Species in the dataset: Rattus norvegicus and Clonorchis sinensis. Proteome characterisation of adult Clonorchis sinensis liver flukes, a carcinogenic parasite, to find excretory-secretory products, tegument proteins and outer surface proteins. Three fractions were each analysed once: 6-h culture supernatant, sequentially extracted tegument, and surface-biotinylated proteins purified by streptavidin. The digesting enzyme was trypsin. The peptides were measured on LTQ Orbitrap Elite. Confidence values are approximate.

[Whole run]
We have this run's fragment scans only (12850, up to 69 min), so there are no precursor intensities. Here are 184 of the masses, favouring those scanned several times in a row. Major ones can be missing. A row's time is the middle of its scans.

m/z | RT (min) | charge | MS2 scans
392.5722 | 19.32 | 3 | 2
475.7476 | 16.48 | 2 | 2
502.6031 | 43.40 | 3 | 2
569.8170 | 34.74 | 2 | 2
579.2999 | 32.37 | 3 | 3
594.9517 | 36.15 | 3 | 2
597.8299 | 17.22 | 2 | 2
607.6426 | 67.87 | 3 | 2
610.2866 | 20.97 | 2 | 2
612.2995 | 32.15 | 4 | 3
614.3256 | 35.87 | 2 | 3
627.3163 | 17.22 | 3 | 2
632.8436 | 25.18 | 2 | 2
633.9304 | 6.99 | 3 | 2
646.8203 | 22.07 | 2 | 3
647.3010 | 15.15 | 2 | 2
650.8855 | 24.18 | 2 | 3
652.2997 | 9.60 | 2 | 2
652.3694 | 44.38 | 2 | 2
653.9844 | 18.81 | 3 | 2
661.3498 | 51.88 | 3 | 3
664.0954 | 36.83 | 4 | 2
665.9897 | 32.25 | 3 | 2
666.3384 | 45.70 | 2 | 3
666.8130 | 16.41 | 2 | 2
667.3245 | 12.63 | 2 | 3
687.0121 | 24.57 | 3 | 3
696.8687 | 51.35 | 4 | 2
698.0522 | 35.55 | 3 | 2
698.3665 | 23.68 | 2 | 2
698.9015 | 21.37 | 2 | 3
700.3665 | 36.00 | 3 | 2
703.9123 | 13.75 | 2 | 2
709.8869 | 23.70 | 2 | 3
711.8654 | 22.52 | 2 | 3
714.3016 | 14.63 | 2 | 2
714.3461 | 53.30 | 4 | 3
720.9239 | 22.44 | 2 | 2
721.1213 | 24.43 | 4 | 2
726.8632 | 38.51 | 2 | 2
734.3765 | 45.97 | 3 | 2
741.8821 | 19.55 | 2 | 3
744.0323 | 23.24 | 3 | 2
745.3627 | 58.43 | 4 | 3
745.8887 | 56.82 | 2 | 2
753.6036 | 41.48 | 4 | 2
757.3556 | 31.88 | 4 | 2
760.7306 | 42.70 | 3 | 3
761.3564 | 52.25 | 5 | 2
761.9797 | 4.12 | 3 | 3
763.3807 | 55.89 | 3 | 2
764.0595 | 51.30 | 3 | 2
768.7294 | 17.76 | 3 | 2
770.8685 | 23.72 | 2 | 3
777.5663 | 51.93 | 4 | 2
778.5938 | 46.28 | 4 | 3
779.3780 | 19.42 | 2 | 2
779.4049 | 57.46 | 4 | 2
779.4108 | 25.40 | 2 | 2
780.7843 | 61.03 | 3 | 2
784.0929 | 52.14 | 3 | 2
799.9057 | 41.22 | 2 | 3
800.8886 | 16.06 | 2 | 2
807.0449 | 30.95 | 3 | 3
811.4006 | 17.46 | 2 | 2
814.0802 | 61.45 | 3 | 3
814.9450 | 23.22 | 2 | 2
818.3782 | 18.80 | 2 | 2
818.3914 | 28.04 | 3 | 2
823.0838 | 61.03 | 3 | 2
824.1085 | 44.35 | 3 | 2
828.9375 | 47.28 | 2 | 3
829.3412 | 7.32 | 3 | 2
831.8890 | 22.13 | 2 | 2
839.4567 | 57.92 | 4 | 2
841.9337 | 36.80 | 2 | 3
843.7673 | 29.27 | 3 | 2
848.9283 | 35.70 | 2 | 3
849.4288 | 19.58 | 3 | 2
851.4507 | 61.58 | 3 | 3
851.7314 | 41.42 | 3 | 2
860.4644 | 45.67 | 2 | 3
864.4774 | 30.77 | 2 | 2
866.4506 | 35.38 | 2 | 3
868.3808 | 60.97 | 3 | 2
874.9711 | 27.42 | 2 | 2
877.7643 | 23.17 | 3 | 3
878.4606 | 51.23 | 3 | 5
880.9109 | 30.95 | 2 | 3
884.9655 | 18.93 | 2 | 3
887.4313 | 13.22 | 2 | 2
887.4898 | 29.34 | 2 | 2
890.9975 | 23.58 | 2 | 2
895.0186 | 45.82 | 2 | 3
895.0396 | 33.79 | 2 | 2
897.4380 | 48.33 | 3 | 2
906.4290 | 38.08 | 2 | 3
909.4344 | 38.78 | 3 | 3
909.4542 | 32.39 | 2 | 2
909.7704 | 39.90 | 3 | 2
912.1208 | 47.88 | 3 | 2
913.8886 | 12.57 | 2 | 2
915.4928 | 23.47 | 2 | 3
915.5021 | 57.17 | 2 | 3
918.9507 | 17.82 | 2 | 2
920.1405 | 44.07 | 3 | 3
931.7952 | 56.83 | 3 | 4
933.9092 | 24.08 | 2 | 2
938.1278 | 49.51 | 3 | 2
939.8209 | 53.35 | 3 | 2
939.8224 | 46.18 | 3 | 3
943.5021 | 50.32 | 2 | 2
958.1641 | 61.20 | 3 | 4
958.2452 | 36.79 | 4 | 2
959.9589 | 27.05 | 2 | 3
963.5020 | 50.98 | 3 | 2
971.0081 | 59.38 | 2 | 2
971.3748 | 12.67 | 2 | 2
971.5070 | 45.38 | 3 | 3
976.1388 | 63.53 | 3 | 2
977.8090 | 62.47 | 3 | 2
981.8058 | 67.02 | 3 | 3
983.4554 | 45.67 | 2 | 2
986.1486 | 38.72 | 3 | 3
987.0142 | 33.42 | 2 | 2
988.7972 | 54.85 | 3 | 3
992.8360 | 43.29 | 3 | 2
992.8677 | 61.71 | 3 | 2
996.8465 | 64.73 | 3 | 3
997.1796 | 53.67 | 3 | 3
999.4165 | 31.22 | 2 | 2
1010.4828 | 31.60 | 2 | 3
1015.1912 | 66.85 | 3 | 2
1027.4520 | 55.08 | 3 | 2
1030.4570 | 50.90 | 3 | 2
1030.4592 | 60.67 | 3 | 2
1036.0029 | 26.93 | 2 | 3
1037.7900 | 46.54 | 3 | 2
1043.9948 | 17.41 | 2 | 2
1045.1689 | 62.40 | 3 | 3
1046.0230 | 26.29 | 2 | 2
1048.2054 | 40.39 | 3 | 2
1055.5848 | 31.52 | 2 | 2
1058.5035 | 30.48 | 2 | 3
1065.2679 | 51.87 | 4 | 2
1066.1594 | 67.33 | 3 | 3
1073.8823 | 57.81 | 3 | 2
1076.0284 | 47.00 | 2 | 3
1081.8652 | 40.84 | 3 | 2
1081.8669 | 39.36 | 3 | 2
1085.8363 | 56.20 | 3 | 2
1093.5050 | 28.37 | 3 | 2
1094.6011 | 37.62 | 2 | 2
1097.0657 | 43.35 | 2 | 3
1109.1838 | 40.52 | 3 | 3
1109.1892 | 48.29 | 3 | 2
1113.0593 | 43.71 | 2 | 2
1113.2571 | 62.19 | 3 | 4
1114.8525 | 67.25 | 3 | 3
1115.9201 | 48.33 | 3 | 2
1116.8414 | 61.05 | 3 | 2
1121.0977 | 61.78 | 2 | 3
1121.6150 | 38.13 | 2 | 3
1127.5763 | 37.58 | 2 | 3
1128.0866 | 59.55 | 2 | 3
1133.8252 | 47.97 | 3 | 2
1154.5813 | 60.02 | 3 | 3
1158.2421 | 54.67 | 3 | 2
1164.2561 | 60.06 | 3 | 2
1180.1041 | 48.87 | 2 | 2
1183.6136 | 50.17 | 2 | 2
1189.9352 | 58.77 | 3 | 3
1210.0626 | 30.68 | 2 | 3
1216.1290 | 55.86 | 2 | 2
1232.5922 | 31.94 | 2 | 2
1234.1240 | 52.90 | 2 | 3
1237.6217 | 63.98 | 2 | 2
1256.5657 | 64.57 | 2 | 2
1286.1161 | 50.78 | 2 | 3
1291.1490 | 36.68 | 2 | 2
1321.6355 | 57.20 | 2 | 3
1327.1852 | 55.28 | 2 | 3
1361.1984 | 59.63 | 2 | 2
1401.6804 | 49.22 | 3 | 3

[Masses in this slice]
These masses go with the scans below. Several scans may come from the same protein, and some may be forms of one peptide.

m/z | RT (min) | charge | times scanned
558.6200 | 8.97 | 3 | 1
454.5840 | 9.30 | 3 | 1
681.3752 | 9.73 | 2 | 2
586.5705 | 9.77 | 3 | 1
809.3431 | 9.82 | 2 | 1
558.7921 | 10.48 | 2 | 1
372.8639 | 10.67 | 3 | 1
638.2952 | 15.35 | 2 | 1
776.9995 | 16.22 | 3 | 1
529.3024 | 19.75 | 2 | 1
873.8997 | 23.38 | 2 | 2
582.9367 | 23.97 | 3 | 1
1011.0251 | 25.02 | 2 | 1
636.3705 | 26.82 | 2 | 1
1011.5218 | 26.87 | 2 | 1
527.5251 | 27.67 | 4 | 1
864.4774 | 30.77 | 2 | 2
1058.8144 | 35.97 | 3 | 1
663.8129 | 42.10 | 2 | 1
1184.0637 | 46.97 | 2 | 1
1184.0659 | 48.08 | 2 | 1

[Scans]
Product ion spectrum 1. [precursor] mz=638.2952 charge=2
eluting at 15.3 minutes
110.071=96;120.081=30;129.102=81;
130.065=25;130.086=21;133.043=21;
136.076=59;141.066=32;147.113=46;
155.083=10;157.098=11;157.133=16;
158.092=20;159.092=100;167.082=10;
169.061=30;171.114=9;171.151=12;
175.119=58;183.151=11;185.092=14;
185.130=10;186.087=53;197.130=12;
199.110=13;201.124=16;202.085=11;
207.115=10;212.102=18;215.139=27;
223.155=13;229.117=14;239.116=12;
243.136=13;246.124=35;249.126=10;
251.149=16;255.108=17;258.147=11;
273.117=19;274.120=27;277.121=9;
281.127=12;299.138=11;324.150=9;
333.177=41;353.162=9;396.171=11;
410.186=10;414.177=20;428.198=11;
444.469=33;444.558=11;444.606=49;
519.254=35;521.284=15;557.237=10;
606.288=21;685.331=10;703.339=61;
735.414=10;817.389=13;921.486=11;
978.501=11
Ion assignments:
- imm. W, 159.092
- y1-H2O, 129.102
- y6, 703.339
- b2, 186.087
- y1, 147.113
- y3, 333.177
- y4, 519.254
- b2-NH3, 169.061
- y1-NH3, 130.086
- y5, 606.288
- a2, 158.092
- b3, 273.117
- b3-H2O, 255.108
- y7, 817.389
- y2-H2O, 258.147
- y6-H2O, 685.331
- internal PSWGE, 557.237
Match: ANSWNPSWGEK, firm, 99%
From: Cathepsin B-like cysteine proteinase (CLF_102669, H2KPW2)

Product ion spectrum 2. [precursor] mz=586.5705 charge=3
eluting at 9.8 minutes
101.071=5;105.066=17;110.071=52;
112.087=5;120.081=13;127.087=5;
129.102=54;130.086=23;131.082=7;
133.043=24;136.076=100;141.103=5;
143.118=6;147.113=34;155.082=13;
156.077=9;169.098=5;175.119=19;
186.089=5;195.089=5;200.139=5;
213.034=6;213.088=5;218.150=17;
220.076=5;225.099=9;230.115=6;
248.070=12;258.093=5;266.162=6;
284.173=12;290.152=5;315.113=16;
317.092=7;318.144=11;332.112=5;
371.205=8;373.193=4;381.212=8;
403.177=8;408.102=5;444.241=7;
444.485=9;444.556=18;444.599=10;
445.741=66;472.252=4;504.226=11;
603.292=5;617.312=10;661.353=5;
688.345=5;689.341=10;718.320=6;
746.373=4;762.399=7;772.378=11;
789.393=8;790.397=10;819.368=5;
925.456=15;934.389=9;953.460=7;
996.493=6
Ion assignments:
- imm. Y, 136.076
- y1-H2O, 129.102
- imm. H, 110.071
- y1, 147.113
- imm. C(cam), 133.043
- y1-NH3, 130.086
- internal C[Carbamidomethyl]PG, 315.113
- y2, 284.173
- b2, 248.070
- internal PGY, 318.144
- y8, 934.389
- y3, 371.205
- y2-H2O, 266.162
- y6, 718.320
- y5, 603.292
- y7, 819.368
- b3, 408.102
- a2, 220.076
- internal DTD, 332.112
- y4, 472.252
Match: SC[Carbamidomethyl]C[Carbamidomethyl]PGYVDTDMTSHK, firm, 99%
From: NADH-cytochrome b5 reductase (CSKR_104453, A0A3R7DDF7)

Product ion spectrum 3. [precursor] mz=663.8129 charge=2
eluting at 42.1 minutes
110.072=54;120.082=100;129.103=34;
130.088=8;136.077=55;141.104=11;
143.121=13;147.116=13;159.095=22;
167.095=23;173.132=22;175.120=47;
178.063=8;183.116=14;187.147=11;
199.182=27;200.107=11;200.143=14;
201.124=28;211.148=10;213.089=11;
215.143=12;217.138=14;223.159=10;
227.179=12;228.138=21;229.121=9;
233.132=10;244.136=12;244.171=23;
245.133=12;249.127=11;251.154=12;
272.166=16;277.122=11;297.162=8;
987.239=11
Ion assignments: none made
Match: unassigned

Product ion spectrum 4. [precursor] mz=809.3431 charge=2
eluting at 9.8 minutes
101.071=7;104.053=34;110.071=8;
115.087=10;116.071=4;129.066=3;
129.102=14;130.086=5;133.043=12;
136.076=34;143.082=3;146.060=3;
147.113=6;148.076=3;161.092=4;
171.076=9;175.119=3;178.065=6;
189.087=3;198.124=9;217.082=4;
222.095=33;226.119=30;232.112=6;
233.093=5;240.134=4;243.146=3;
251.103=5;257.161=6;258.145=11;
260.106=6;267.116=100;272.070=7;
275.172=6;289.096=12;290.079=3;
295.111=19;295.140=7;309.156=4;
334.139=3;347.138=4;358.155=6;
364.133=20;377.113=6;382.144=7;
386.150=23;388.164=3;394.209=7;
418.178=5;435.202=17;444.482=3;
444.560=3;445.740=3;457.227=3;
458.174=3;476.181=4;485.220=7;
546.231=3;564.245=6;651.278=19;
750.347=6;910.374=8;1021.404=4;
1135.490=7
Ion assignments:
- a2, 267.116
- imm. M, 104.053
- imm. Y, 136.076
- internal PQ, 226.119
- internal PQC[Carbamidomethyl], 386.150
- b3-H2O, 364.133
- b2, 295.111
- y5, 651.278
- y3, 435.202
- y1-H2O, 129.102
- imm. C(cam), 133.043
- internal QC[Carbamidomethyl], 289.096
- y2-NH3, 258.145
- internal ST-H2O, 171.076
- internal PQ-CO, 198.124
- y7, 910.374
- internal PQC[Carbamidomethyl]V, 485.220
- imm. Q, 101.071
- internal EC[Carbamidomethyl]-H2O, 272.070
- y9, 1135.490
- b3, 382.144
- y4, 564.245
- y1, 147.113
- y6, 750.347
- internal C[Carbamidomethyl]V, 260.106
- internal C[Carbamidomethyl]V-CO, 232.112
- internal SEC[Carbamidomethyl], 377.113
- y2-H2O, 257.161
- y2, 275.172
- internal YS-H2O, 233.093
- internal YS, 251.103
- y3-NH3, 418.178
- y1-NH3, 130.086
- internal SE, 217.082
- internal ST-CO, 161.092
- internal C[Carbamidomethyl]VS, 347.138
- y8-NH3, 1021.404
- internal C[Carbamidomethyl]VSE, 476.181
- y4-H2O, 546.231
- internal EC[Carbamidomethyl], 290.079
- internal ST, 189.087
- internal QC[Carbamidomethyl]V, 388.164
Match: MYSTPQC[Carbamidomethyl]VSEC[Carbamidomethyl]QK, firm, 99%
From: Cathepsin B-like cysteine proteinase (CLF_102669, H2KPW2)

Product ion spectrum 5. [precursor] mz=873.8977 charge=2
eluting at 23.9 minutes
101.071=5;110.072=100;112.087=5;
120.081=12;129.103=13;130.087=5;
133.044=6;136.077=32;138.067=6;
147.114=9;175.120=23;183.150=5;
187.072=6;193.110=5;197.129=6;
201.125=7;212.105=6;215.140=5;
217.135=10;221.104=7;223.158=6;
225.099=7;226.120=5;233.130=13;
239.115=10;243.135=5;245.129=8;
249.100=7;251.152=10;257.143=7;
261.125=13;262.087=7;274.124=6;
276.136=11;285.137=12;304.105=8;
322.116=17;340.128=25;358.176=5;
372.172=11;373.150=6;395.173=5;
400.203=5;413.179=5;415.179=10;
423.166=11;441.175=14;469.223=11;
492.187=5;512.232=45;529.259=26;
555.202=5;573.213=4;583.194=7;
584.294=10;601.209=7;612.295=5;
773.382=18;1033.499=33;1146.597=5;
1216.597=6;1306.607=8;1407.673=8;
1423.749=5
Ion assignments:
- imm. H, 110.072
- y4-NH3, 512.232
- y8, 1033.499
- imm. Y, 136.077
- y4, 529.259
- b3, 340.128
- y1, 175.120
- y6, 773.382
- b3-H2O, 322.116
- b4, 441.175
- internal PY, 261.125
- internal PY-CO, 233.130
- imm. F, 120.081
- b4-H2O, 423.166
- internal HT, 239.115
- y3-NH3, 415.179
- internal PF-CO, 217.135
- internal PF, 245.129
- y10, 1306.607
- y11, 1407.673
- b5-H2O, 583.194
- internal TC[Carbamidomethyl], 262.087
- internal SH, 225.099
- internal HT-H2O, 221.104
- b5, 601.209
- imm. C(cam), 133.044
- internal C[Carbamidomethyl]L, 274.124
- y9, 1146.597
- imm. R-NH3, 112.087
- a4, 413.179
- internal PYP, 358.176
- a5, 573.213
Match: DSHTC[Carbamidomethyl]LPYPFPPC[Carbamidomethyl]R, firm, 99%
From: Cathepsin B-like cysteine proteinase (CLF_102669, H2KPW2)

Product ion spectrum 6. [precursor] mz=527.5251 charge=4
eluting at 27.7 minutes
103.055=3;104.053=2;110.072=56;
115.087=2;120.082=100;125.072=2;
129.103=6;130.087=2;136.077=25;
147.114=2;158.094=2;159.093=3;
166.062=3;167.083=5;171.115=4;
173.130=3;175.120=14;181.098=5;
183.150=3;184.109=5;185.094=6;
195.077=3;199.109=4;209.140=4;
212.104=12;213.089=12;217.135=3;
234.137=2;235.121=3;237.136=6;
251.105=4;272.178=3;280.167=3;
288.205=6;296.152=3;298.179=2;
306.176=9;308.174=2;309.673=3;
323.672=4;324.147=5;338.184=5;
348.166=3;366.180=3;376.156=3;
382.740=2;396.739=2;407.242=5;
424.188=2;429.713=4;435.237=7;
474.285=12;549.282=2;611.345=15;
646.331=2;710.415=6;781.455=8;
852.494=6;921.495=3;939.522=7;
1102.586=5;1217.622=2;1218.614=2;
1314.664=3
Ion assignments:
- imm. F, 120.082
- imm. H, 110.072
- imm. Y, 136.077
- y4, 611.345
- y1, 175.120
- internal PD, 213.089
- y3, 474.285
- internal PN, 212.104
- y4^2, 306.176
- y6, 781.455
- internal PTVH, 435.237
- y8, 939.522
- y2, 288.205
- internal PD-CO, 185.094
- y7, 852.494
- y5, 710.415
- internal VH, 237.136
- internal TVH, 338.184
- internal PN-CO, 184.109
- internal PT-H2O, 181.098
- y9, 1102.586
- internal HW, 324.147
- internal AV, 171.115
- internal PT, 199.109
- internal YS, 251.105
- internal VH-CO, 209.140
- y11, 1314.664
- a2, 217.135
- internal HW-CO, 296.152
- internal HP, 235.121
- internal PTV-H2O, 280.167
- imm. W, 159.093
- internal PDY, 376.156
- y10, 1217.622
- y1-NH3, 158.094
- internal PTVHPN, 646.331
- internal AVH, 308.174
- internal PNPD, 424.188
- internal PTV, 298.179
Match: FPTVHPNPDYSAAVHWLR, firm, 99%
From: N-acyl-aliphatic-L-amino acid amidohydrolase (CSKR_113422, A0A3R7GYU3)

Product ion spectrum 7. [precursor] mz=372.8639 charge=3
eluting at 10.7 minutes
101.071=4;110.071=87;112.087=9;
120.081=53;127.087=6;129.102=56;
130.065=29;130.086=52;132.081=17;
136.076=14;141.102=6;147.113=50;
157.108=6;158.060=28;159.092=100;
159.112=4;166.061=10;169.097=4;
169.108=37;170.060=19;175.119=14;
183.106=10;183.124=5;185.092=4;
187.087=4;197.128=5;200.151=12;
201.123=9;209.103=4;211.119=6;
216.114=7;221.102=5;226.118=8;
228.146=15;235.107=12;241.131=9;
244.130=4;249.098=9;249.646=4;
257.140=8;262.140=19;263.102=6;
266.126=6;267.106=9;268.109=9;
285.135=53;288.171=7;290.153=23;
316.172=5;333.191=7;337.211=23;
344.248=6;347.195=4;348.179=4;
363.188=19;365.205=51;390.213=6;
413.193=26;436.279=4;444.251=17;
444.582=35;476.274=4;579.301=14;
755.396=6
Ion assignments:
- imm. H, 110.071
- y1-H2O, 129.102
- b2, 285.135
- imm. F, 120.081
- y1-NH3, 130.086
- y1, 147.113
- b3, 413.193
- y3, 363.188
- y2, 262.140
- a2, 257.140
- imm. Q, 101.071
- y2-H2O, 244.130
- y4, 476.274
Match: FHQLDITDK, firm, 99%
From: NADH-cytochrome b5 reductase (CSKR_104453, A0A3R7DDF7)

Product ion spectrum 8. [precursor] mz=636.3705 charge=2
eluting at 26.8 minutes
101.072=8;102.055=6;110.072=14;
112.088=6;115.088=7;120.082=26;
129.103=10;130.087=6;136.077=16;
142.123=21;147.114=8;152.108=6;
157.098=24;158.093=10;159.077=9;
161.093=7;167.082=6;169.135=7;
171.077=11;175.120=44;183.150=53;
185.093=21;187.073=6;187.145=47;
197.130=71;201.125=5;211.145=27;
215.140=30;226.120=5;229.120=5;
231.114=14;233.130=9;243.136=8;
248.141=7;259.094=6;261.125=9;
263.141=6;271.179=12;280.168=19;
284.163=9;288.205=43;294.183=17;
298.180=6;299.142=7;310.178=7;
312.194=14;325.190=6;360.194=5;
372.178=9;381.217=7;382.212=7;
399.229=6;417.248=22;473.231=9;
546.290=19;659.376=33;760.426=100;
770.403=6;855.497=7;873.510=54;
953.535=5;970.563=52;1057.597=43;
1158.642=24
Ion assignments:
- y6, 760.426
- b2-H2O, 197.130
- y7, 873.510
- internal PL-CO, 183.150
- y8, 970.563
- a2, 187.145
- y1, 175.120
- y9, 1057.597
- y2, 288.205
- y5, 659.376
- b2, 215.140
- internal PL, 211.145
- y10, 1158.642
- internal SP-CO, 157.098
- y3, 417.248
- internal SP, 185.093
- y4, 546.290
- internal SPL-H2O, 280.168
- internal PLT-H2O, 294.183
- internal PLT, 312.194
- y2-NH3, 271.179
- y1-NH3, 158.093
- b3-H2O, 284.163
- internal LEE, 372.178
- internal LE, 243.136
- b4-H2O, 381.217
- internal SP-H2O, 167.082
- internal SPL, 298.180
- internal EE, 259.094
- b4, 399.229
- imm. R-NH3, 112.088
- imm. E, 102.055
- y8-NH3, 953.535
Match: ITSPLTLEELR, firm, 99%
From: NADH-cytochrome b5 reductase (CSKR_104453, A0A3R7DDF7)

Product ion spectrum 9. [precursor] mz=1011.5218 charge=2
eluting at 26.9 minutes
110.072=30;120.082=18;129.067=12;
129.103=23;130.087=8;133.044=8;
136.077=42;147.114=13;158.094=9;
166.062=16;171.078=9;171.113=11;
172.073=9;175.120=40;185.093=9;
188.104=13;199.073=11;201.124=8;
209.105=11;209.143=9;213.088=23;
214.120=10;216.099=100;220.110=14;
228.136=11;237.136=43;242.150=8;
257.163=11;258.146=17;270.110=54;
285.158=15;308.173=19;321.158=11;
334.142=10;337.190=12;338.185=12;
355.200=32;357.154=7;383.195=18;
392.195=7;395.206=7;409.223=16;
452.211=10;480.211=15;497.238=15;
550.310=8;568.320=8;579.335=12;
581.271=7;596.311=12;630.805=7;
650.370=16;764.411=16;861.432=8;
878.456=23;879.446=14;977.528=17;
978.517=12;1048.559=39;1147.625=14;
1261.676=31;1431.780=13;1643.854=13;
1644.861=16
Ion assignments:
- b2, 216.099
- internal PN[Deamidated]G, 270.110
- imm. Y, 136.077
- y1, 175.120
- y10, 1048.559
- y12, 1261.676
- internal PN[Deamidated], 213.088
- y8, 878.456
- internal PN[Deamidated]GI, 383.195
- y9, 977.528
- y3, 409.223
- y6, 650.370
- y7, 764.411
- y16 isotope, 1644.861
- internal GIN, 285.158
- internal PN[Deamidated]GIN, 497.238
- y11, 1147.625
- a2, 188.104
- y14, 1431.780
- y16, 1643.854
- y2, 338.185
- internal PN[Deamidated]GINV, 596.311
- y5, 579.335
- internal AG, 129.067
- b2-NH3, 199.073
- internal GI, 171.113
- internal IN, 228.136
- y2-NH3, 321.158
- internal NV, 214.120
- y1-NH3, 158.094
- internal PN[Deamidated]-CO, 185.093
- internal AGI, 242.150
- y8-NH3, 861.432
- internal NNAG, 357.154
- y3-NH3, 392.195
Match: TNYPN[Deamidated]GINVAVNNAGIAYR, good, 85%; or none of these, speculative, 15%
From: NADH-cytochrome b5 reductase (CSKR_104453, A0A3R7DDF7)

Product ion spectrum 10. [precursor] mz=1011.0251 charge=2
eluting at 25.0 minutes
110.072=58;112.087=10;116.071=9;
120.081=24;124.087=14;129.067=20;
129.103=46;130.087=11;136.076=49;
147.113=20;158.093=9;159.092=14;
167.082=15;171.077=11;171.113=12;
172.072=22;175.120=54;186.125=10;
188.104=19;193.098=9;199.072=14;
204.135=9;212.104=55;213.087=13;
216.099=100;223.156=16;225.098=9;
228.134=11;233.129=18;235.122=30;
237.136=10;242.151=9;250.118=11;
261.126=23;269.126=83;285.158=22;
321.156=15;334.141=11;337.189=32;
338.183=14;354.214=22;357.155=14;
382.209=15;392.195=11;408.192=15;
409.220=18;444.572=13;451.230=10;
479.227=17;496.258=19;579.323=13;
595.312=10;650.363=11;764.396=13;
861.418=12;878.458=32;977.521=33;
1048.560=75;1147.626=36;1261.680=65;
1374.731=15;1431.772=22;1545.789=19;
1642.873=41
Compared with scan 9, this peptide measures about 0.99 Da lighter. Recurring here: scan 9's y6, y7, y8, y9, y10, y11, y12 and y14. Moved by the same mass: that scan's y16 to 1642.873.
Ion assignments:
- b2, 216.099
- internal PNG, 269.126
- y10, 1048.560
- y12, 1261.680
- internal PN, 212.104
- y1, 175.120
- imm. Y, 136.076
- y16, 1642.873
- y11, 1147.626
- y9, 977.521
- y8, 878.458
- internal YP, 261.126
- internal NGI, 285.158
- y14, 1431.772
- internal NG, 172.072
- internal AG, 129.067
- a2, 188.104
- y3, 409.220
- internal YP-CO, 233.129
- internal PNGI, 382.209
- y2-NH3, 321.156
- internal NNAG, 357.155
- b2-NH3, 199.072
- y2, 338.183
- y7, 764.396
- y5, 579.323
- internal GI, 171.113
- y8-NH3, 861.418
- y3-NH3, 392.195
- y6, 650.363
- internal IN, 228.134
- imm. R-NH3, 112.087
- y1-NH3, 158.093
- internal AGI, 242.151
Match: TNYPNGINVAVNNAGIAYR, firm, 99%
From: NADH-cytochrome b5 reductase (CSKR_104453, A0A3R7DDF7)

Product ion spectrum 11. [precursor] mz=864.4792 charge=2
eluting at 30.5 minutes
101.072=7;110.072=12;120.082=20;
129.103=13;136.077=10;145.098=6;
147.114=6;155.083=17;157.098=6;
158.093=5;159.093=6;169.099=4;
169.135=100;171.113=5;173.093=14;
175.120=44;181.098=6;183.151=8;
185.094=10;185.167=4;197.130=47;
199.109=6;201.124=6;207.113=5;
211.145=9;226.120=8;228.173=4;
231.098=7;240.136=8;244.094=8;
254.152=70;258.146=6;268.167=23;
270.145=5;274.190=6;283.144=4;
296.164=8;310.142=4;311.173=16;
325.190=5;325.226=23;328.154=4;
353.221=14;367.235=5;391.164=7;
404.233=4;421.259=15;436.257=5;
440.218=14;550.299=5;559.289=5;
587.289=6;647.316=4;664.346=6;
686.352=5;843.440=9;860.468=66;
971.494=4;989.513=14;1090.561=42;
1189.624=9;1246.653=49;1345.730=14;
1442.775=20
Ion assignments:
- internal PV-CO, 169.135
- internal PVG, 254.152
- y7, 860.468
- y11, 1246.653
- internal PV, 197.130
- y1, 175.120
- y9, 1090.561
- b3-H2O, 268.167
- imm. F, 120.082
- y13, 1442.775
- b2-H2O, 155.083
- internal PVN, 311.173
- y3, 421.259
- y8, 989.513
- internal PVGV, 353.221
- internal EPVN, 440.218
- b2, 173.093
- y12, 1345.730
- internal VG-CO, 129.103
- y10, 1189.624
- internal LP, 211.145
- y7-NH3, 843.440
- internal NE, 244.094
- internal LP-CO, 183.151
- internal GVT-H2O, 240.136
- internal TE, 231.098
- internal NEF, 391.164
- internal GVT, 258.146
- y2, 274.190
- internal PVNEF, 587.289
- a2, 145.098
- internal VG, 157.098
- internal VT, 201.124
- y5, 664.346
- y1-NH3, 158.093
- internal LPVG, 367.235
- y4, 550.299
- internal PVNEFV, 686.352
- y5-NH3, 647.316
- y3-NH3, 404.233
- internal TEP, 328.154
- y8-H2O, 971.494
- internal TEP-H2O, 310.142
Match: ATLPVGVTEPVNEFVR, firm, 99%
From: NADH-cytochrome b5 reductase (CSKR_104453, A0A3R7DDF7)

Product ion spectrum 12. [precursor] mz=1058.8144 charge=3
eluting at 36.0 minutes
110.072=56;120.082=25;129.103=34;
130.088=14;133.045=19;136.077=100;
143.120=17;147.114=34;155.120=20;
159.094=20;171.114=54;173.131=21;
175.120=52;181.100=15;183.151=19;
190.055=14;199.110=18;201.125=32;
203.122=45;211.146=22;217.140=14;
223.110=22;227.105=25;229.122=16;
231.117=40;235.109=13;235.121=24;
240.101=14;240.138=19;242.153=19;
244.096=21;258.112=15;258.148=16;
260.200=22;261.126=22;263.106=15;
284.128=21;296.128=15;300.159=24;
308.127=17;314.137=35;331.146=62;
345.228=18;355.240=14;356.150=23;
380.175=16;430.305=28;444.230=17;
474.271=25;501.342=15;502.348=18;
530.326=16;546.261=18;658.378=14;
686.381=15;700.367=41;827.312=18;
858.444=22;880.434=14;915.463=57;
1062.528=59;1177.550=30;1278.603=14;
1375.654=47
Ion assignments:
- imm. Y, 136.077
- y10, 1062.528
- y9, 915.463
- imm. H, 110.072
- y1, 175.120
- y13, 1375.654
- y6, 700.367
- internal DPT, 314.137
- b2, 201.125
- y11, 1177.550
- y4, 474.271
- imm. F, 120.082
- internal EVA, 300.159
- internal PEE, 356.150
- y8, 858.444
- a2, 173.131
- imm. W, 159.094
- imm. C(cam), 133.045
- internal PYYQC[Carbamidomethyl]D, 827.312
- y3, 345.228
- internal SYG, 308.127
- y4-NH3^2, 229.122
- internal DPT-H2O, 296.128
- y12, 1278.603
Match: ISYGIDWHPYYQC[Carbamidomethyl]DPTDFGGTPEEVAR as its M+1 isotope, good, 85%; or ISYGIDWHPYYQ[Deamidated]C[Carbamidomethyl]DPTDFGGTPEEVAR, speculative, 5%
A deamidated peptide is hard to tell from a heavier isotope of the unmodified one.
From: beta-N-acetylhexosaminidase (CSKR_107097, A0A8T1MII2)

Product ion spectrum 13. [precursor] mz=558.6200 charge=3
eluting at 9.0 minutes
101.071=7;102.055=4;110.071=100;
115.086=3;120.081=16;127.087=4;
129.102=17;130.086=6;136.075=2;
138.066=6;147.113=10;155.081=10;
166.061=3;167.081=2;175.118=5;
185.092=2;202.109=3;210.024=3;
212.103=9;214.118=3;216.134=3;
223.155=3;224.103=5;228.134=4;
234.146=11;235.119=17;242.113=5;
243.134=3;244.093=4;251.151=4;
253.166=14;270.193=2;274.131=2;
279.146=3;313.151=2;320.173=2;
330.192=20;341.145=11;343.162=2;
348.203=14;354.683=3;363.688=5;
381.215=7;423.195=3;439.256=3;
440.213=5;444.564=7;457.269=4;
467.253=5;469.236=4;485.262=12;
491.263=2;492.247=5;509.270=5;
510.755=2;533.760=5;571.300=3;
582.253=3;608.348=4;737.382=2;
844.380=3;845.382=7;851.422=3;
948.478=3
Ion assignments:
- imm. H, 110.071
- b3-H2O, 330.192
- y1-H2O, 129.102
- b2, 235.119
- imm. F, 120.081
- b3, 348.203
- b4, 485.262
- y2, 234.146
- internal PNE, 341.145
- y1, 147.113
- internal PG, 155.081
- internal PN, 212.103
- y3, 381.215
- imm. Q, 101.071
- y1-NH3, 130.086
- b10^2, 533.760
- internal PGS-H2O, 224.103
- internal PGS, 242.113
- y4, 509.270
- y4-NH3, 492.247
- internal PNEV, 440.213
- b4-H2O, 467.253
- b7^2, 363.688
- imm. E, 102.055
- a4, 457.269
- internal VQ, 228.134
- internal NE, 244.093
- internal PG-CO, 127.087
- b9^2, 469.236
- internal LH, 251.151
- y2-H2O, 216.134
- b7-H2O^2, 354.683
- y7, 851.422
- internal PGSPNE, 582.253
- internal LH-CO, 223.155
- y8, 948.478
- b4^2, 243.134
- internal SP, 185.092
- b6^2, 320.173
- y6, 737.382
- y4-H2O, 491.263
- internal NEV, 343.162
- internal SP-H2O, 167.081
Match: HPLHPGSPNEVQFSK, firm, 99%
From: N-acyl-aliphatic-L-amino acid amidohydrolase (CSKR_113422, A0A3R7GYU3)

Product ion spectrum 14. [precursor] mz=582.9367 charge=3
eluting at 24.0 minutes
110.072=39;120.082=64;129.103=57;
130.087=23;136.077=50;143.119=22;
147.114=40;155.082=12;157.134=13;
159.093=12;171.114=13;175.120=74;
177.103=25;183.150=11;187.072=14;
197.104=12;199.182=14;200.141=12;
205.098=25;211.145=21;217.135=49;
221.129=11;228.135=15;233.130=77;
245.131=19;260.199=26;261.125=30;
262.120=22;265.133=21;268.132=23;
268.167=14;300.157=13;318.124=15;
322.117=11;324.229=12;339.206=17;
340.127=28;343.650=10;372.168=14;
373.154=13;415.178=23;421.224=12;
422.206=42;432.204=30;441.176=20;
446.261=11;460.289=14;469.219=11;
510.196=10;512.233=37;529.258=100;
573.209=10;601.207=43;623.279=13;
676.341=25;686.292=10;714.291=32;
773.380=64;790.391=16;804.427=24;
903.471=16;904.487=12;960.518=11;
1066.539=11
Same neutral mass as scan 5, at another charge and at about the same time. Shared peaks include scan 5's b3, b4, b5, y1, y4 and y6.
Ion assignments:
- y4, 529.258
- internal PY-CO, 233.130
- y1, 175.120
- y6, 773.380
- imm. F, 120.082
- imm. Y, 136.077
- internal PF-CO, 217.135
- b5, 601.207
- imm. H, 110.072
- y4-NH3, 512.233
- b6, 714.291
- y3, 432.204
- internal PY, 261.125
- b3, 340.127
- y3-NH3, 415.178
- internal LP, 211.145
- y4^2, 265.133
- b4, 441.176
- internal PF, 245.131
- y2-NH3, 318.124
- internal LP-CO, 183.150
- b3-H2O, 322.117
- a6, 686.292
- a5, 573.209
Match: DSHTC[Carbamidomethyl]LPYPFPPC[Carbamidomethyl]R, firm, 99%
From: Cathepsin B-like cysteine proteinase (CLF_102669, H2KPW2)

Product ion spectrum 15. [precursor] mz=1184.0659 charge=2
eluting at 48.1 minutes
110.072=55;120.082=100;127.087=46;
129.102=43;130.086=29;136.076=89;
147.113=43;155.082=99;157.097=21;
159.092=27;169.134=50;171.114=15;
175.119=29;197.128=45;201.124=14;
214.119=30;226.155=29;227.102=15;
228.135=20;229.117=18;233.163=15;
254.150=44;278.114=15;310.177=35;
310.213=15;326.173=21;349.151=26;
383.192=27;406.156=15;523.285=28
Ion assignments:
- imm. F, 120.082
- b2, 155.082
- imm. Y, 136.076
- internal PV-CO, 169.134
- a2, 127.087
- internal PV, 197.128
- b3, 254.150
- y1-H2O, 129.102
- y1, 147.113
- y2, 310.177
- internal NV, 214.119
- a3, 226.155
- y1-NH3, 130.086
- y5, 523.285
- b4, 383.192
- internal ANY, 349.151
- internal PVE, 326.173
- internal GV, 157.097
- internal VE, 229.117
- internal NY, 278.114
- internal VE-CO, 201.124
Match: GPVEATMNVYTDFANYAGGVYK, good, 90%
From: Cathepsin B-like cysteine proteinase (CLF_102669, H2KPW2)

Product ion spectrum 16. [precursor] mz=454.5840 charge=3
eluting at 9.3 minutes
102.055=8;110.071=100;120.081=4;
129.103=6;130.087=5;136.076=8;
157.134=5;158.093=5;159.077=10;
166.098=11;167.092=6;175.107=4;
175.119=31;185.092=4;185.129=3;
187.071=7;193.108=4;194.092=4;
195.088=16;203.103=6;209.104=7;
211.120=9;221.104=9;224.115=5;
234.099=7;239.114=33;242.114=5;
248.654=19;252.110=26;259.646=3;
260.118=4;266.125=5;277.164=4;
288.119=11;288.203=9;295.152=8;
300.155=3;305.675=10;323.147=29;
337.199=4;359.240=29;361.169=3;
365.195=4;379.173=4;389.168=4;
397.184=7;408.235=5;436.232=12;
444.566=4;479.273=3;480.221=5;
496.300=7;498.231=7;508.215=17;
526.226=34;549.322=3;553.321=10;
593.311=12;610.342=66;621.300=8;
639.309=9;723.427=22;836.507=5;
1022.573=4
Ion assignments:
- imm. H, 110.071
- y6, 610.342
- b5, 526.226
- b2, 239.114
- y1, 175.119
- internal GGHA, 323.147
- y3, 359.240
- internal GGH, 252.110
- y7, 723.427
- y4^2, 248.654
- b5-H2O, 508.215
- internal GH, 195.088
- y6-NH3, 593.311
- internal TGE, 288.119
- y6^2, 305.675
- y5, 553.321
- internal TG, 159.077
- b6, 639.309
- a2, 211.120
- b2-H2O, 221.104
- y2, 288.203
- b6-H2O, 621.300
- imm. E, 102.055
- internal GE, 187.071
- y4, 496.300
- b4, 397.184
- internal HA, 209.104
- a5, 498.231
- internal GH-CO, 167.092
- internal TT, 203.103
- internal GHA, 266.125
- internal AI-CO, 157.134
- y8, 836.507
- y1-NH3, 158.093
- internal TT-H2O, 185.092
- y5^2, 277.164
- b4-H2O, 379.173
- internal TT-CO, 175.107
- internal TTGE, 389.168
- y10, 1022.573
- internal LGGH, 365.195
- internal GEL, 300.155
- internal AI, 185.129
- y4-NH3, 479.273
Match: HTTGELLGGHAIR, firm, 99%
From: Cathepsin B-like cysteine proteinase (CLF_102669, H2KPW2)

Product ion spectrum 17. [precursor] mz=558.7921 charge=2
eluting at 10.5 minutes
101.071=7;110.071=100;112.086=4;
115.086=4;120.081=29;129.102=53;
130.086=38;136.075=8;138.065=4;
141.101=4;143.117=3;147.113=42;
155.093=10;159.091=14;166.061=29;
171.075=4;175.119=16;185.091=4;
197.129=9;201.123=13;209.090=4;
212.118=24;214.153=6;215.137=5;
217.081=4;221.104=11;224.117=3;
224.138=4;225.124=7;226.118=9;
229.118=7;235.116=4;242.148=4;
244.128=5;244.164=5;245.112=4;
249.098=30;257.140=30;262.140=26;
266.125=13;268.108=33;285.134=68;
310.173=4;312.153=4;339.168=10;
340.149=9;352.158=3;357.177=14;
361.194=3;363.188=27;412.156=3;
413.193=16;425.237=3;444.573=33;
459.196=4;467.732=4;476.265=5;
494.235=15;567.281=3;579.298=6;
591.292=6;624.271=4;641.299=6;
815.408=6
Same neutral mass as scan 7, at another charge and at about the same time. Shared peaks include that scan's b2, b3, y1, y2 and y3.
Ion assignments:
- imm. H, 110.071
- b2, 285.134
- y1-H2O, 129.102
- y1, 147.113
- y1-NH3, 130.086
- a2, 257.140
- imm. F, 120.081
- y3, 363.188
- y2, 262.140
- b3, 413.193
- internal HQLD, 494.235
- internal QLD, 357.177
- internal HQ, 266.125
- internal LD-CO, 201.123
- internal IT-H2O, 197.129
- imm. Q, 101.071
- internal LD, 229.118
- y5, 591.292
- y7-NH3, 815.408
- b5, 641.299
- internal QL-CO, 214.153
- y2-H2O, 244.128
- internal IT, 215.137
- internal TD, 217.081
- y2-NH3, 245.112
- b5-H2O^2, 312.153
- b5-NH3, 624.271
- internal QL, 242.148
Match: FHQLDITDK, firm, 99%
From: NADH-cytochrome b5 reductase (CSKR_104453, A0A3R7DDF7)

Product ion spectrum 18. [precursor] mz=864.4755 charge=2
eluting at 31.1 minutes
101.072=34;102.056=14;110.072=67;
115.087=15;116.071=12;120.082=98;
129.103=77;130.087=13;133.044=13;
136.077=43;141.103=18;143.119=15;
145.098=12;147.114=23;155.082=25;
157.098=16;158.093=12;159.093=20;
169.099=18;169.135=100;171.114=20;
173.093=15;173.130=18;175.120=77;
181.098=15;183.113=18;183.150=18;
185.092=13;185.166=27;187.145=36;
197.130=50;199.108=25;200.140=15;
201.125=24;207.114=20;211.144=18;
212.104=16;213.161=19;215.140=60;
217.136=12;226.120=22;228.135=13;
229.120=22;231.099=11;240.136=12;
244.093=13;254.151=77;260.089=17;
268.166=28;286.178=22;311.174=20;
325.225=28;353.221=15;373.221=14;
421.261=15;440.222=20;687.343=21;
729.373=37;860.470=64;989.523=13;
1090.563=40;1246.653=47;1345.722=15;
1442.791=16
The same precursor as scan 11. Shared peaks include that scan's y1, y3, y7, y8, y9, y11, y12 and y13.
Ion assignments:
- imm. F, 120.082
- y1, 175.120
- internal PVG, 254.151
- y7, 860.470
- y11, 1246.653
- y9, 1090.563
- b3-H2O, 268.166
- b2-H2O, 155.082
- b3, 286.178
- internal PVN, 311.174
- y13, 1442.791
- internal PVGV, 353.221
- y12, 1345.722
- b2, 173.093
- y3, 421.261
- imm. E, 102.056
- y8, 989.523
- y1-NH3, 158.093
- a2, 145.098
Match: ATLPVGVTEPVNEFVR, firm, 99%
From: NADH-cytochrome b5 reductase (CSKR_104453, A0A3R7DDF7)

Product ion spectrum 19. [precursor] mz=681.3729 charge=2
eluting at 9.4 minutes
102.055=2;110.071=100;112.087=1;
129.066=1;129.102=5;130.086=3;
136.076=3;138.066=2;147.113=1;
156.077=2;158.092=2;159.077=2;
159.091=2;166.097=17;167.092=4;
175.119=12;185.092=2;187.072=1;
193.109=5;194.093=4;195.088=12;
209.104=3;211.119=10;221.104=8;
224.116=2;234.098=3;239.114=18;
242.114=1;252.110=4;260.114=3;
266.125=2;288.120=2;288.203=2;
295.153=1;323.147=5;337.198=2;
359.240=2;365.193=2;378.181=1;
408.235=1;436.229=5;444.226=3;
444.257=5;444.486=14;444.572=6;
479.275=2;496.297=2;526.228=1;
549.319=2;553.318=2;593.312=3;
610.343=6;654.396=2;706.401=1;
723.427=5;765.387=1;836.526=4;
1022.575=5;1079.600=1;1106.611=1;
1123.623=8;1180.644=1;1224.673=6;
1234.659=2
Same neutral mass as scan 16, at another charge and at about the same time. The peaks in common include scan 16's y1, y2, y3, y4, y5, y6, y7 and y10.
Ion assignments:
- imm. H, 110.071
- b2, 239.114
- internal GH, 195.088
- y1, 175.119
- a2, 211.119
- y11, 1123.623
- b2-H2O, 221.104
- y12, 1224.673
- y6, 610.343
- internal GGHA, 323.147
- y7, 723.427
- y10, 1022.575
- internal GGH, 252.110
- internal GH-CO, 167.092
- internal HA, 209.104
- y6-NH3, 593.312
- internal TGE, 288.120
- y4-NH3, 479.275
- internal GHA, 266.125
- y3, 359.240
- imm. E, 102.055
- y2, 288.203
- y5, 553.318
- y4, 496.297
- y1-NH3, 158.092
- internal LGGH, 365.193
- internal TG, 159.077
- internal GE, 187.072
- imm. R-NH3, 112.087
- b5, 526.228
- y7-NH3, 706.401
Match: HTTGELLGGHAIR, firm, 99%
From: Cathepsin B-like cysteine proteinase (CLF_102669, H2KPW2)

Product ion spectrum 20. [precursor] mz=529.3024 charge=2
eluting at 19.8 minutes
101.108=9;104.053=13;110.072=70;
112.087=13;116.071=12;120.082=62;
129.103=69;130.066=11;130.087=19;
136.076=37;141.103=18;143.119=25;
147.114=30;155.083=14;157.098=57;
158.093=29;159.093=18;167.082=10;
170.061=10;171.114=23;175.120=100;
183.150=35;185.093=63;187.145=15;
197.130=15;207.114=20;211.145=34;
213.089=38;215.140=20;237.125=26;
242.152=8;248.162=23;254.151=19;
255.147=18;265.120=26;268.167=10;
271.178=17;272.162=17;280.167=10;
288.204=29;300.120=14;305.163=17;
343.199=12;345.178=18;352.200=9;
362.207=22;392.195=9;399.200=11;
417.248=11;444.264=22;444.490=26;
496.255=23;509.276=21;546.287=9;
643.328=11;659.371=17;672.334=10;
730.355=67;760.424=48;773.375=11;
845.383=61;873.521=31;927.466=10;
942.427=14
Against scan 8, this peptide measures about 214.14 Da lighter. Recurring here: that scan's y1, y2, y3, y4, y5 and y6. Moved by the same mass: scan 8's b4 to 185.093 (b2 here).
Ion assignments:
- y1, 175.120
- b2, 185.093
- a2, 157.098
- y6, 760.424
- y2, 288.204
- y1-NH3, 158.093
- y2-NH3, 271.178
- y5, 659.371
- imm. R-NH3, 112.087
- y3, 417.248
- b2-H2O, 167.082
- b3-H2O, 280.167
- y4, 546.287
Match: SPLTLEELR, firm, 99%
From: NADH-cytochrome b5 reductase (CSKR_104453, A0A3R7DDF7)

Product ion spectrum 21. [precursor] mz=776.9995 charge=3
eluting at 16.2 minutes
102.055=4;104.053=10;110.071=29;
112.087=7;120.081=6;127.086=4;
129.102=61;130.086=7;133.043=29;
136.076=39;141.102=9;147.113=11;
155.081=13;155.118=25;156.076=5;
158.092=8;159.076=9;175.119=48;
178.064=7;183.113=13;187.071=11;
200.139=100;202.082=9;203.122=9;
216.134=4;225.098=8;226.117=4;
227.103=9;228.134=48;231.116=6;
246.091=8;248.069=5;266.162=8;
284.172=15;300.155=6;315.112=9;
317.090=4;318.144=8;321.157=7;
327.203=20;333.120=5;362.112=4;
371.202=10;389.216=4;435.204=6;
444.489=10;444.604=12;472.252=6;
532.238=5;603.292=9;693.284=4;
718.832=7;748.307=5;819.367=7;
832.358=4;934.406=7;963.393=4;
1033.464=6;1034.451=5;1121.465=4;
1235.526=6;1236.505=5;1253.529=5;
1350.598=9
Relative to scan 2, the neutral mass is about 571.29 Da heavier. Recurring here: that scan's y1, y2, y3, y4, y5 and y7.
Ion assignments:
- a2, 200.139
- y1-H2O, 129.102
- b2, 228.134
- imm. Y, 136.076
- imm. C(cam), 133.043
- imm. H, 110.071
- b3, 327.203
- y2, 284.172
- internal PG, 155.081
- y1, 147.113
- y3, 371.202
- imm. M, 104.053
- internal NS, 202.082
- internal C[Carbamidomethyl]PG, 315.112
- y12, 1350.598
- y5, 603.292
- internal VM-CO, 203.122
- internal SH, 225.098
- internal MN, 246.091
- internal PGY, 318.144
- y2-H2O, 266.162
- y1-NH3, 130.086
- y7, 819.367
- y4, 472.252
- internal VM, 231.116
- y9, 1033.464
- y11-H2O, 1235.526
- internal MNS, 333.120
- internal PGYVD, 532.238
- internal SC[Carbamidomethyl], 248.069
- internal PG-CO, 127.086
- internal NSC[Carbamidomethyl], 362.112
Match: NIVMNSC[Carbamidomethyl]C[Carbamidomethyl]PGYVDTDMTSHK, firm, 99%
From: NADH-cytochrome b5 reductase (CSKR_104453, A0A3R7DDF7)

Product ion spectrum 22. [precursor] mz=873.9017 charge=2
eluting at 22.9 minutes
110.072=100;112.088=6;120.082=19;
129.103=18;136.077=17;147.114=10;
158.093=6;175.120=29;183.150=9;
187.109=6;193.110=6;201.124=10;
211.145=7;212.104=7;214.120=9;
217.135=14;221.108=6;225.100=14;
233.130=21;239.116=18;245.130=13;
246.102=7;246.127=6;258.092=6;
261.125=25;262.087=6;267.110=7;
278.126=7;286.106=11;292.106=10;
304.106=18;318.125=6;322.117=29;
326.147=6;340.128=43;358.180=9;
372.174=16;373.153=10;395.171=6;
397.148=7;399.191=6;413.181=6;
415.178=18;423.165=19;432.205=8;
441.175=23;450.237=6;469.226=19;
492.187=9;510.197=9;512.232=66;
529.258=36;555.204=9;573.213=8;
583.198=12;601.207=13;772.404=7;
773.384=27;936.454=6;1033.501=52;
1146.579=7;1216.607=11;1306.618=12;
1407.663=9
The same neutral mass as scan 14, at another charge. The peaks in common include that scan's b3, b4, b5, y1, y3, y4 and y6.
Ion assignments:
- imm. H, 110.072
- y4-NH3, 512.232
- y8, 1033.501
- b3, 340.128
- y4, 529.258
- b3-H2O, 322.117
- y1, 175.120
- y6, 773.384
- internal PY, 261.125
- b4, 441.175
- internal PY-CO, 233.130
- b4-H2O, 423.165
- imm. F, 120.082
- internal HT, 239.116
- y3-NH3, 415.178
- imm. Y, 136.077
- internal SH, 225.100
- internal PF-CO, 217.135
- internal PF, 245.130
- b5, 601.207
- b5-H2O, 583.198
- y10, 1306.618
- y11, 1407.663
- internal PYP, 358.180
- internal LP-CO, 183.150
- y3, 432.205
- a5, 573.213
- y9, 1146.579
- internal LP, 211.145
- y7, 936.454
- y2-NH3, 318.125
- a4, 413.181
- internal TC[Carbamidomethyl], 262.087
- internal PC[Carbamidomethyl], 258.092
- y1-NH3, 158.093
- imm. R-NH3, 112.088
- internal SHT, 326.147
Match: DSHTC[Carbamidomethyl]LPYPFPPC[Carbamidomethyl]R, firm, 99%
From: Cathepsin B-like cysteine proteinase (CLF_102669, H2KPW2)

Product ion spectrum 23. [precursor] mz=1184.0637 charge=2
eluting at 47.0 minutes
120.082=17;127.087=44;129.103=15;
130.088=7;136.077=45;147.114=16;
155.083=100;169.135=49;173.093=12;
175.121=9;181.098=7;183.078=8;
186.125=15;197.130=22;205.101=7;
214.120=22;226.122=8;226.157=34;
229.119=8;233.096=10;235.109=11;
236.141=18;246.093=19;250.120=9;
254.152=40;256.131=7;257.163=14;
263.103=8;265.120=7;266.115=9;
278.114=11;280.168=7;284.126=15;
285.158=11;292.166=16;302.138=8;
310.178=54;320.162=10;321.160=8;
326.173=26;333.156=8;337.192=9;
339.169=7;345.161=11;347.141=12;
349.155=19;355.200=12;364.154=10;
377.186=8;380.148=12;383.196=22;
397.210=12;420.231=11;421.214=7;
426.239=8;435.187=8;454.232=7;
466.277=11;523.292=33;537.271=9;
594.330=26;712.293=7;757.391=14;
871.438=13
Same precursor as scan 15. Shared peaks include that scan's b2, b3, b4, y1, y2 and y5.
Ion assignments:
- b2, 155.083
- y2, 310.178
- internal PV-CO, 169.135
- imm. Y, 136.077
- a2, 127.087
- b3, 254.152
- a3, 226.157
- y5, 523.292
- internal PVE, 326.173
- y6, 594.330
- internal NV, 214.120
- b4, 383.196
- internal PV, 197.130
- internal MN, 246.093
- internal ANY, 349.155
- b3-H2O, 236.141
- imm. F, 120.082
- y2-H2O, 292.166
- y1, 147.114
- internal EAT-H2O, 284.126
- y1-H2O, 129.103
- internal NV-CO, 186.125
- y7, 757.391
- y8, 871.438
- internal TMN, 347.141
- a4, 355.200
- internal YTD, 380.148
- internal PVEA, 397.210
- internal AT, 173.093
- internal AGGV, 285.158
- internal YA, 235.109
- internal MNV, 345.161
- internal NY, 278.114
- internal TDF, 364.154
- internal GVY, 320.162
- internal TM, 233.096
- b6-H2O, 537.271
- internal NY-CO, 250.120
- internal TDFA, 435.187
- internal DF, 263.103
- a5, 426.239
- internal EAT, 302.138
- internal VE, 229.119
- internal NVY, 377.186
- internal FAN, 333.156
- y1-NH3, 130.088
- internal YT, 265.120
- internal TM-CO, 205.101
- b5, 454.232
Match: GPVEATMNVYTDFANYAGGVYK, good, 90%
From: Cathepsin B-like cysteine proteinase (CLF_102669, H2KPW2)

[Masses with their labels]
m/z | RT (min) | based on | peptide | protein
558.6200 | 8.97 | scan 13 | HPLHPGSPNEVQFSK | N-acyl-aliphatic-L-amino acid amidohydrolase (A0A3R7GYU3)
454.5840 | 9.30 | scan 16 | HTTGELLGGHAIR | Cathepsin B-like cysteine proteinase (H2KPW2)
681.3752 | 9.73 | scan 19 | HTTGELLGGHAIR | Cathepsin B-like cysteine proteinase (H2KPW2)
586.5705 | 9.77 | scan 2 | SC[Carbamidomethyl]C[Carbamidomethyl]PGYVDTDMTSHK | NADH-cytochrome b5 reductase (A0A3R7DDF7)
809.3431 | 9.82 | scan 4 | MYSTPQC[Carbamidomethyl]VSEC[Carbamidomethyl]QK | Cathepsin B-like cysteine proteinase (H2KPW2)
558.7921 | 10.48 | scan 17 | FHQLDITDK | NADH-cytochrome b5 reductase (A0A3R7DDF7)
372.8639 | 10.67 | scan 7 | FHQLDITDK | NADH-cytochrome b5 reductase (A0A3R7DDF7)
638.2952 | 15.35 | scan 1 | ANSWNPSWGEK | Cathepsin B-like cysteine proteinase (H2KPW2)
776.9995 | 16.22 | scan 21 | NIVMNSC[Carbamidomethyl]C[Carbamidomethyl]PGYVDTDMTSHK | NADH-cytochrome b5 reductase (A0A3R7DDF7)
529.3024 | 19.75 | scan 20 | SPLTLEELR | NADH-cytochrome b5 reductase (A0A3R7DDF7)
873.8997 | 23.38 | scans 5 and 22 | DSHTC[Carbamidomethyl]LPYPFPPC[Carbamidomethyl]R | Cathepsin B-like cysteine proteinase (H2KPW2)
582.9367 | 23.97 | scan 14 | DSHTC[Carbamidomethyl]LPYPFPPC[Carbamidomethyl]R | Cathepsin B-like cysteine proteinase (H2KPW2)
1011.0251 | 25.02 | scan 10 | TNYPNGINVAVNNAGIAYR | NADH-cytochrome b5 reductase (A0A3R7DDF7)
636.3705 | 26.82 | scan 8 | ITSPLTLEELR | NADH-cytochrome b5 reductase (A0A3R7DDF7)
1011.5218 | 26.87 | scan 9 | TNYPN[Deamidated]GINVAVNNAGIAYR | NADH-cytochrome b5 reductase (A0A3R7DDF7)
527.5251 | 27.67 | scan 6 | FPTVHPNPDYSAAVHWLR | N-acyl-aliphatic-L-amino acid amidohydrolase (A0A3R7GYU3)
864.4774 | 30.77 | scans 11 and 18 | ATLPVGVTEPVNEFVR | NADH-cytochrome b5 reductase (A0A3R7DDF7)
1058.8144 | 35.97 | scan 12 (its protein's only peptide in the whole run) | ISYGIDWHPYYQC[Carbamidomethyl]DPTDFGGTPEEVAR as its M+1 isotope | beta-N-acetylhexosaminidase (A0A8T1MII2) (rests on one peptide)
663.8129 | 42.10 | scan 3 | unknown | -
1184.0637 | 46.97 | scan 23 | GPVEATMNVYTDFANYAGGVYK | Cathepsin B-like cysteine proteinase (H2KPW2)
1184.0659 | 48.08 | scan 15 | GPVEATMNVYTDFANYAGGVYK | Cathepsin B-like cysteine proteinase (H2KPW2)

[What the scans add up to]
- Scans 1, 4, 5, 14, 15, 16, 19, 22 and 23: 5 peptides of Cathepsin B-like cysteine proteinase (CLF_102669, H2KPW2). These scans cover residues 181-194, 210-222, 256-290 and 307-317 of its 347 residues.
- Scans 2, 7, 8, 9, 10, 11, 17, 18, 20 and 21: 7 peptides of NADH-cytochrome b5 reductase (CSKR_104453, A0A3R7DDF7). These scans cover residues 436-444, 456-474, 536-546, 595-614 and 630-645 of its 660 residues.
- Scans 6 and 13: 2 peptides of N-acyl-aliphatic-L-amino acid amidohydrolase (CSKR_113422, A0A3R7GYU3). These scans cover residues 23-40 and 165-179 of its 430 residues.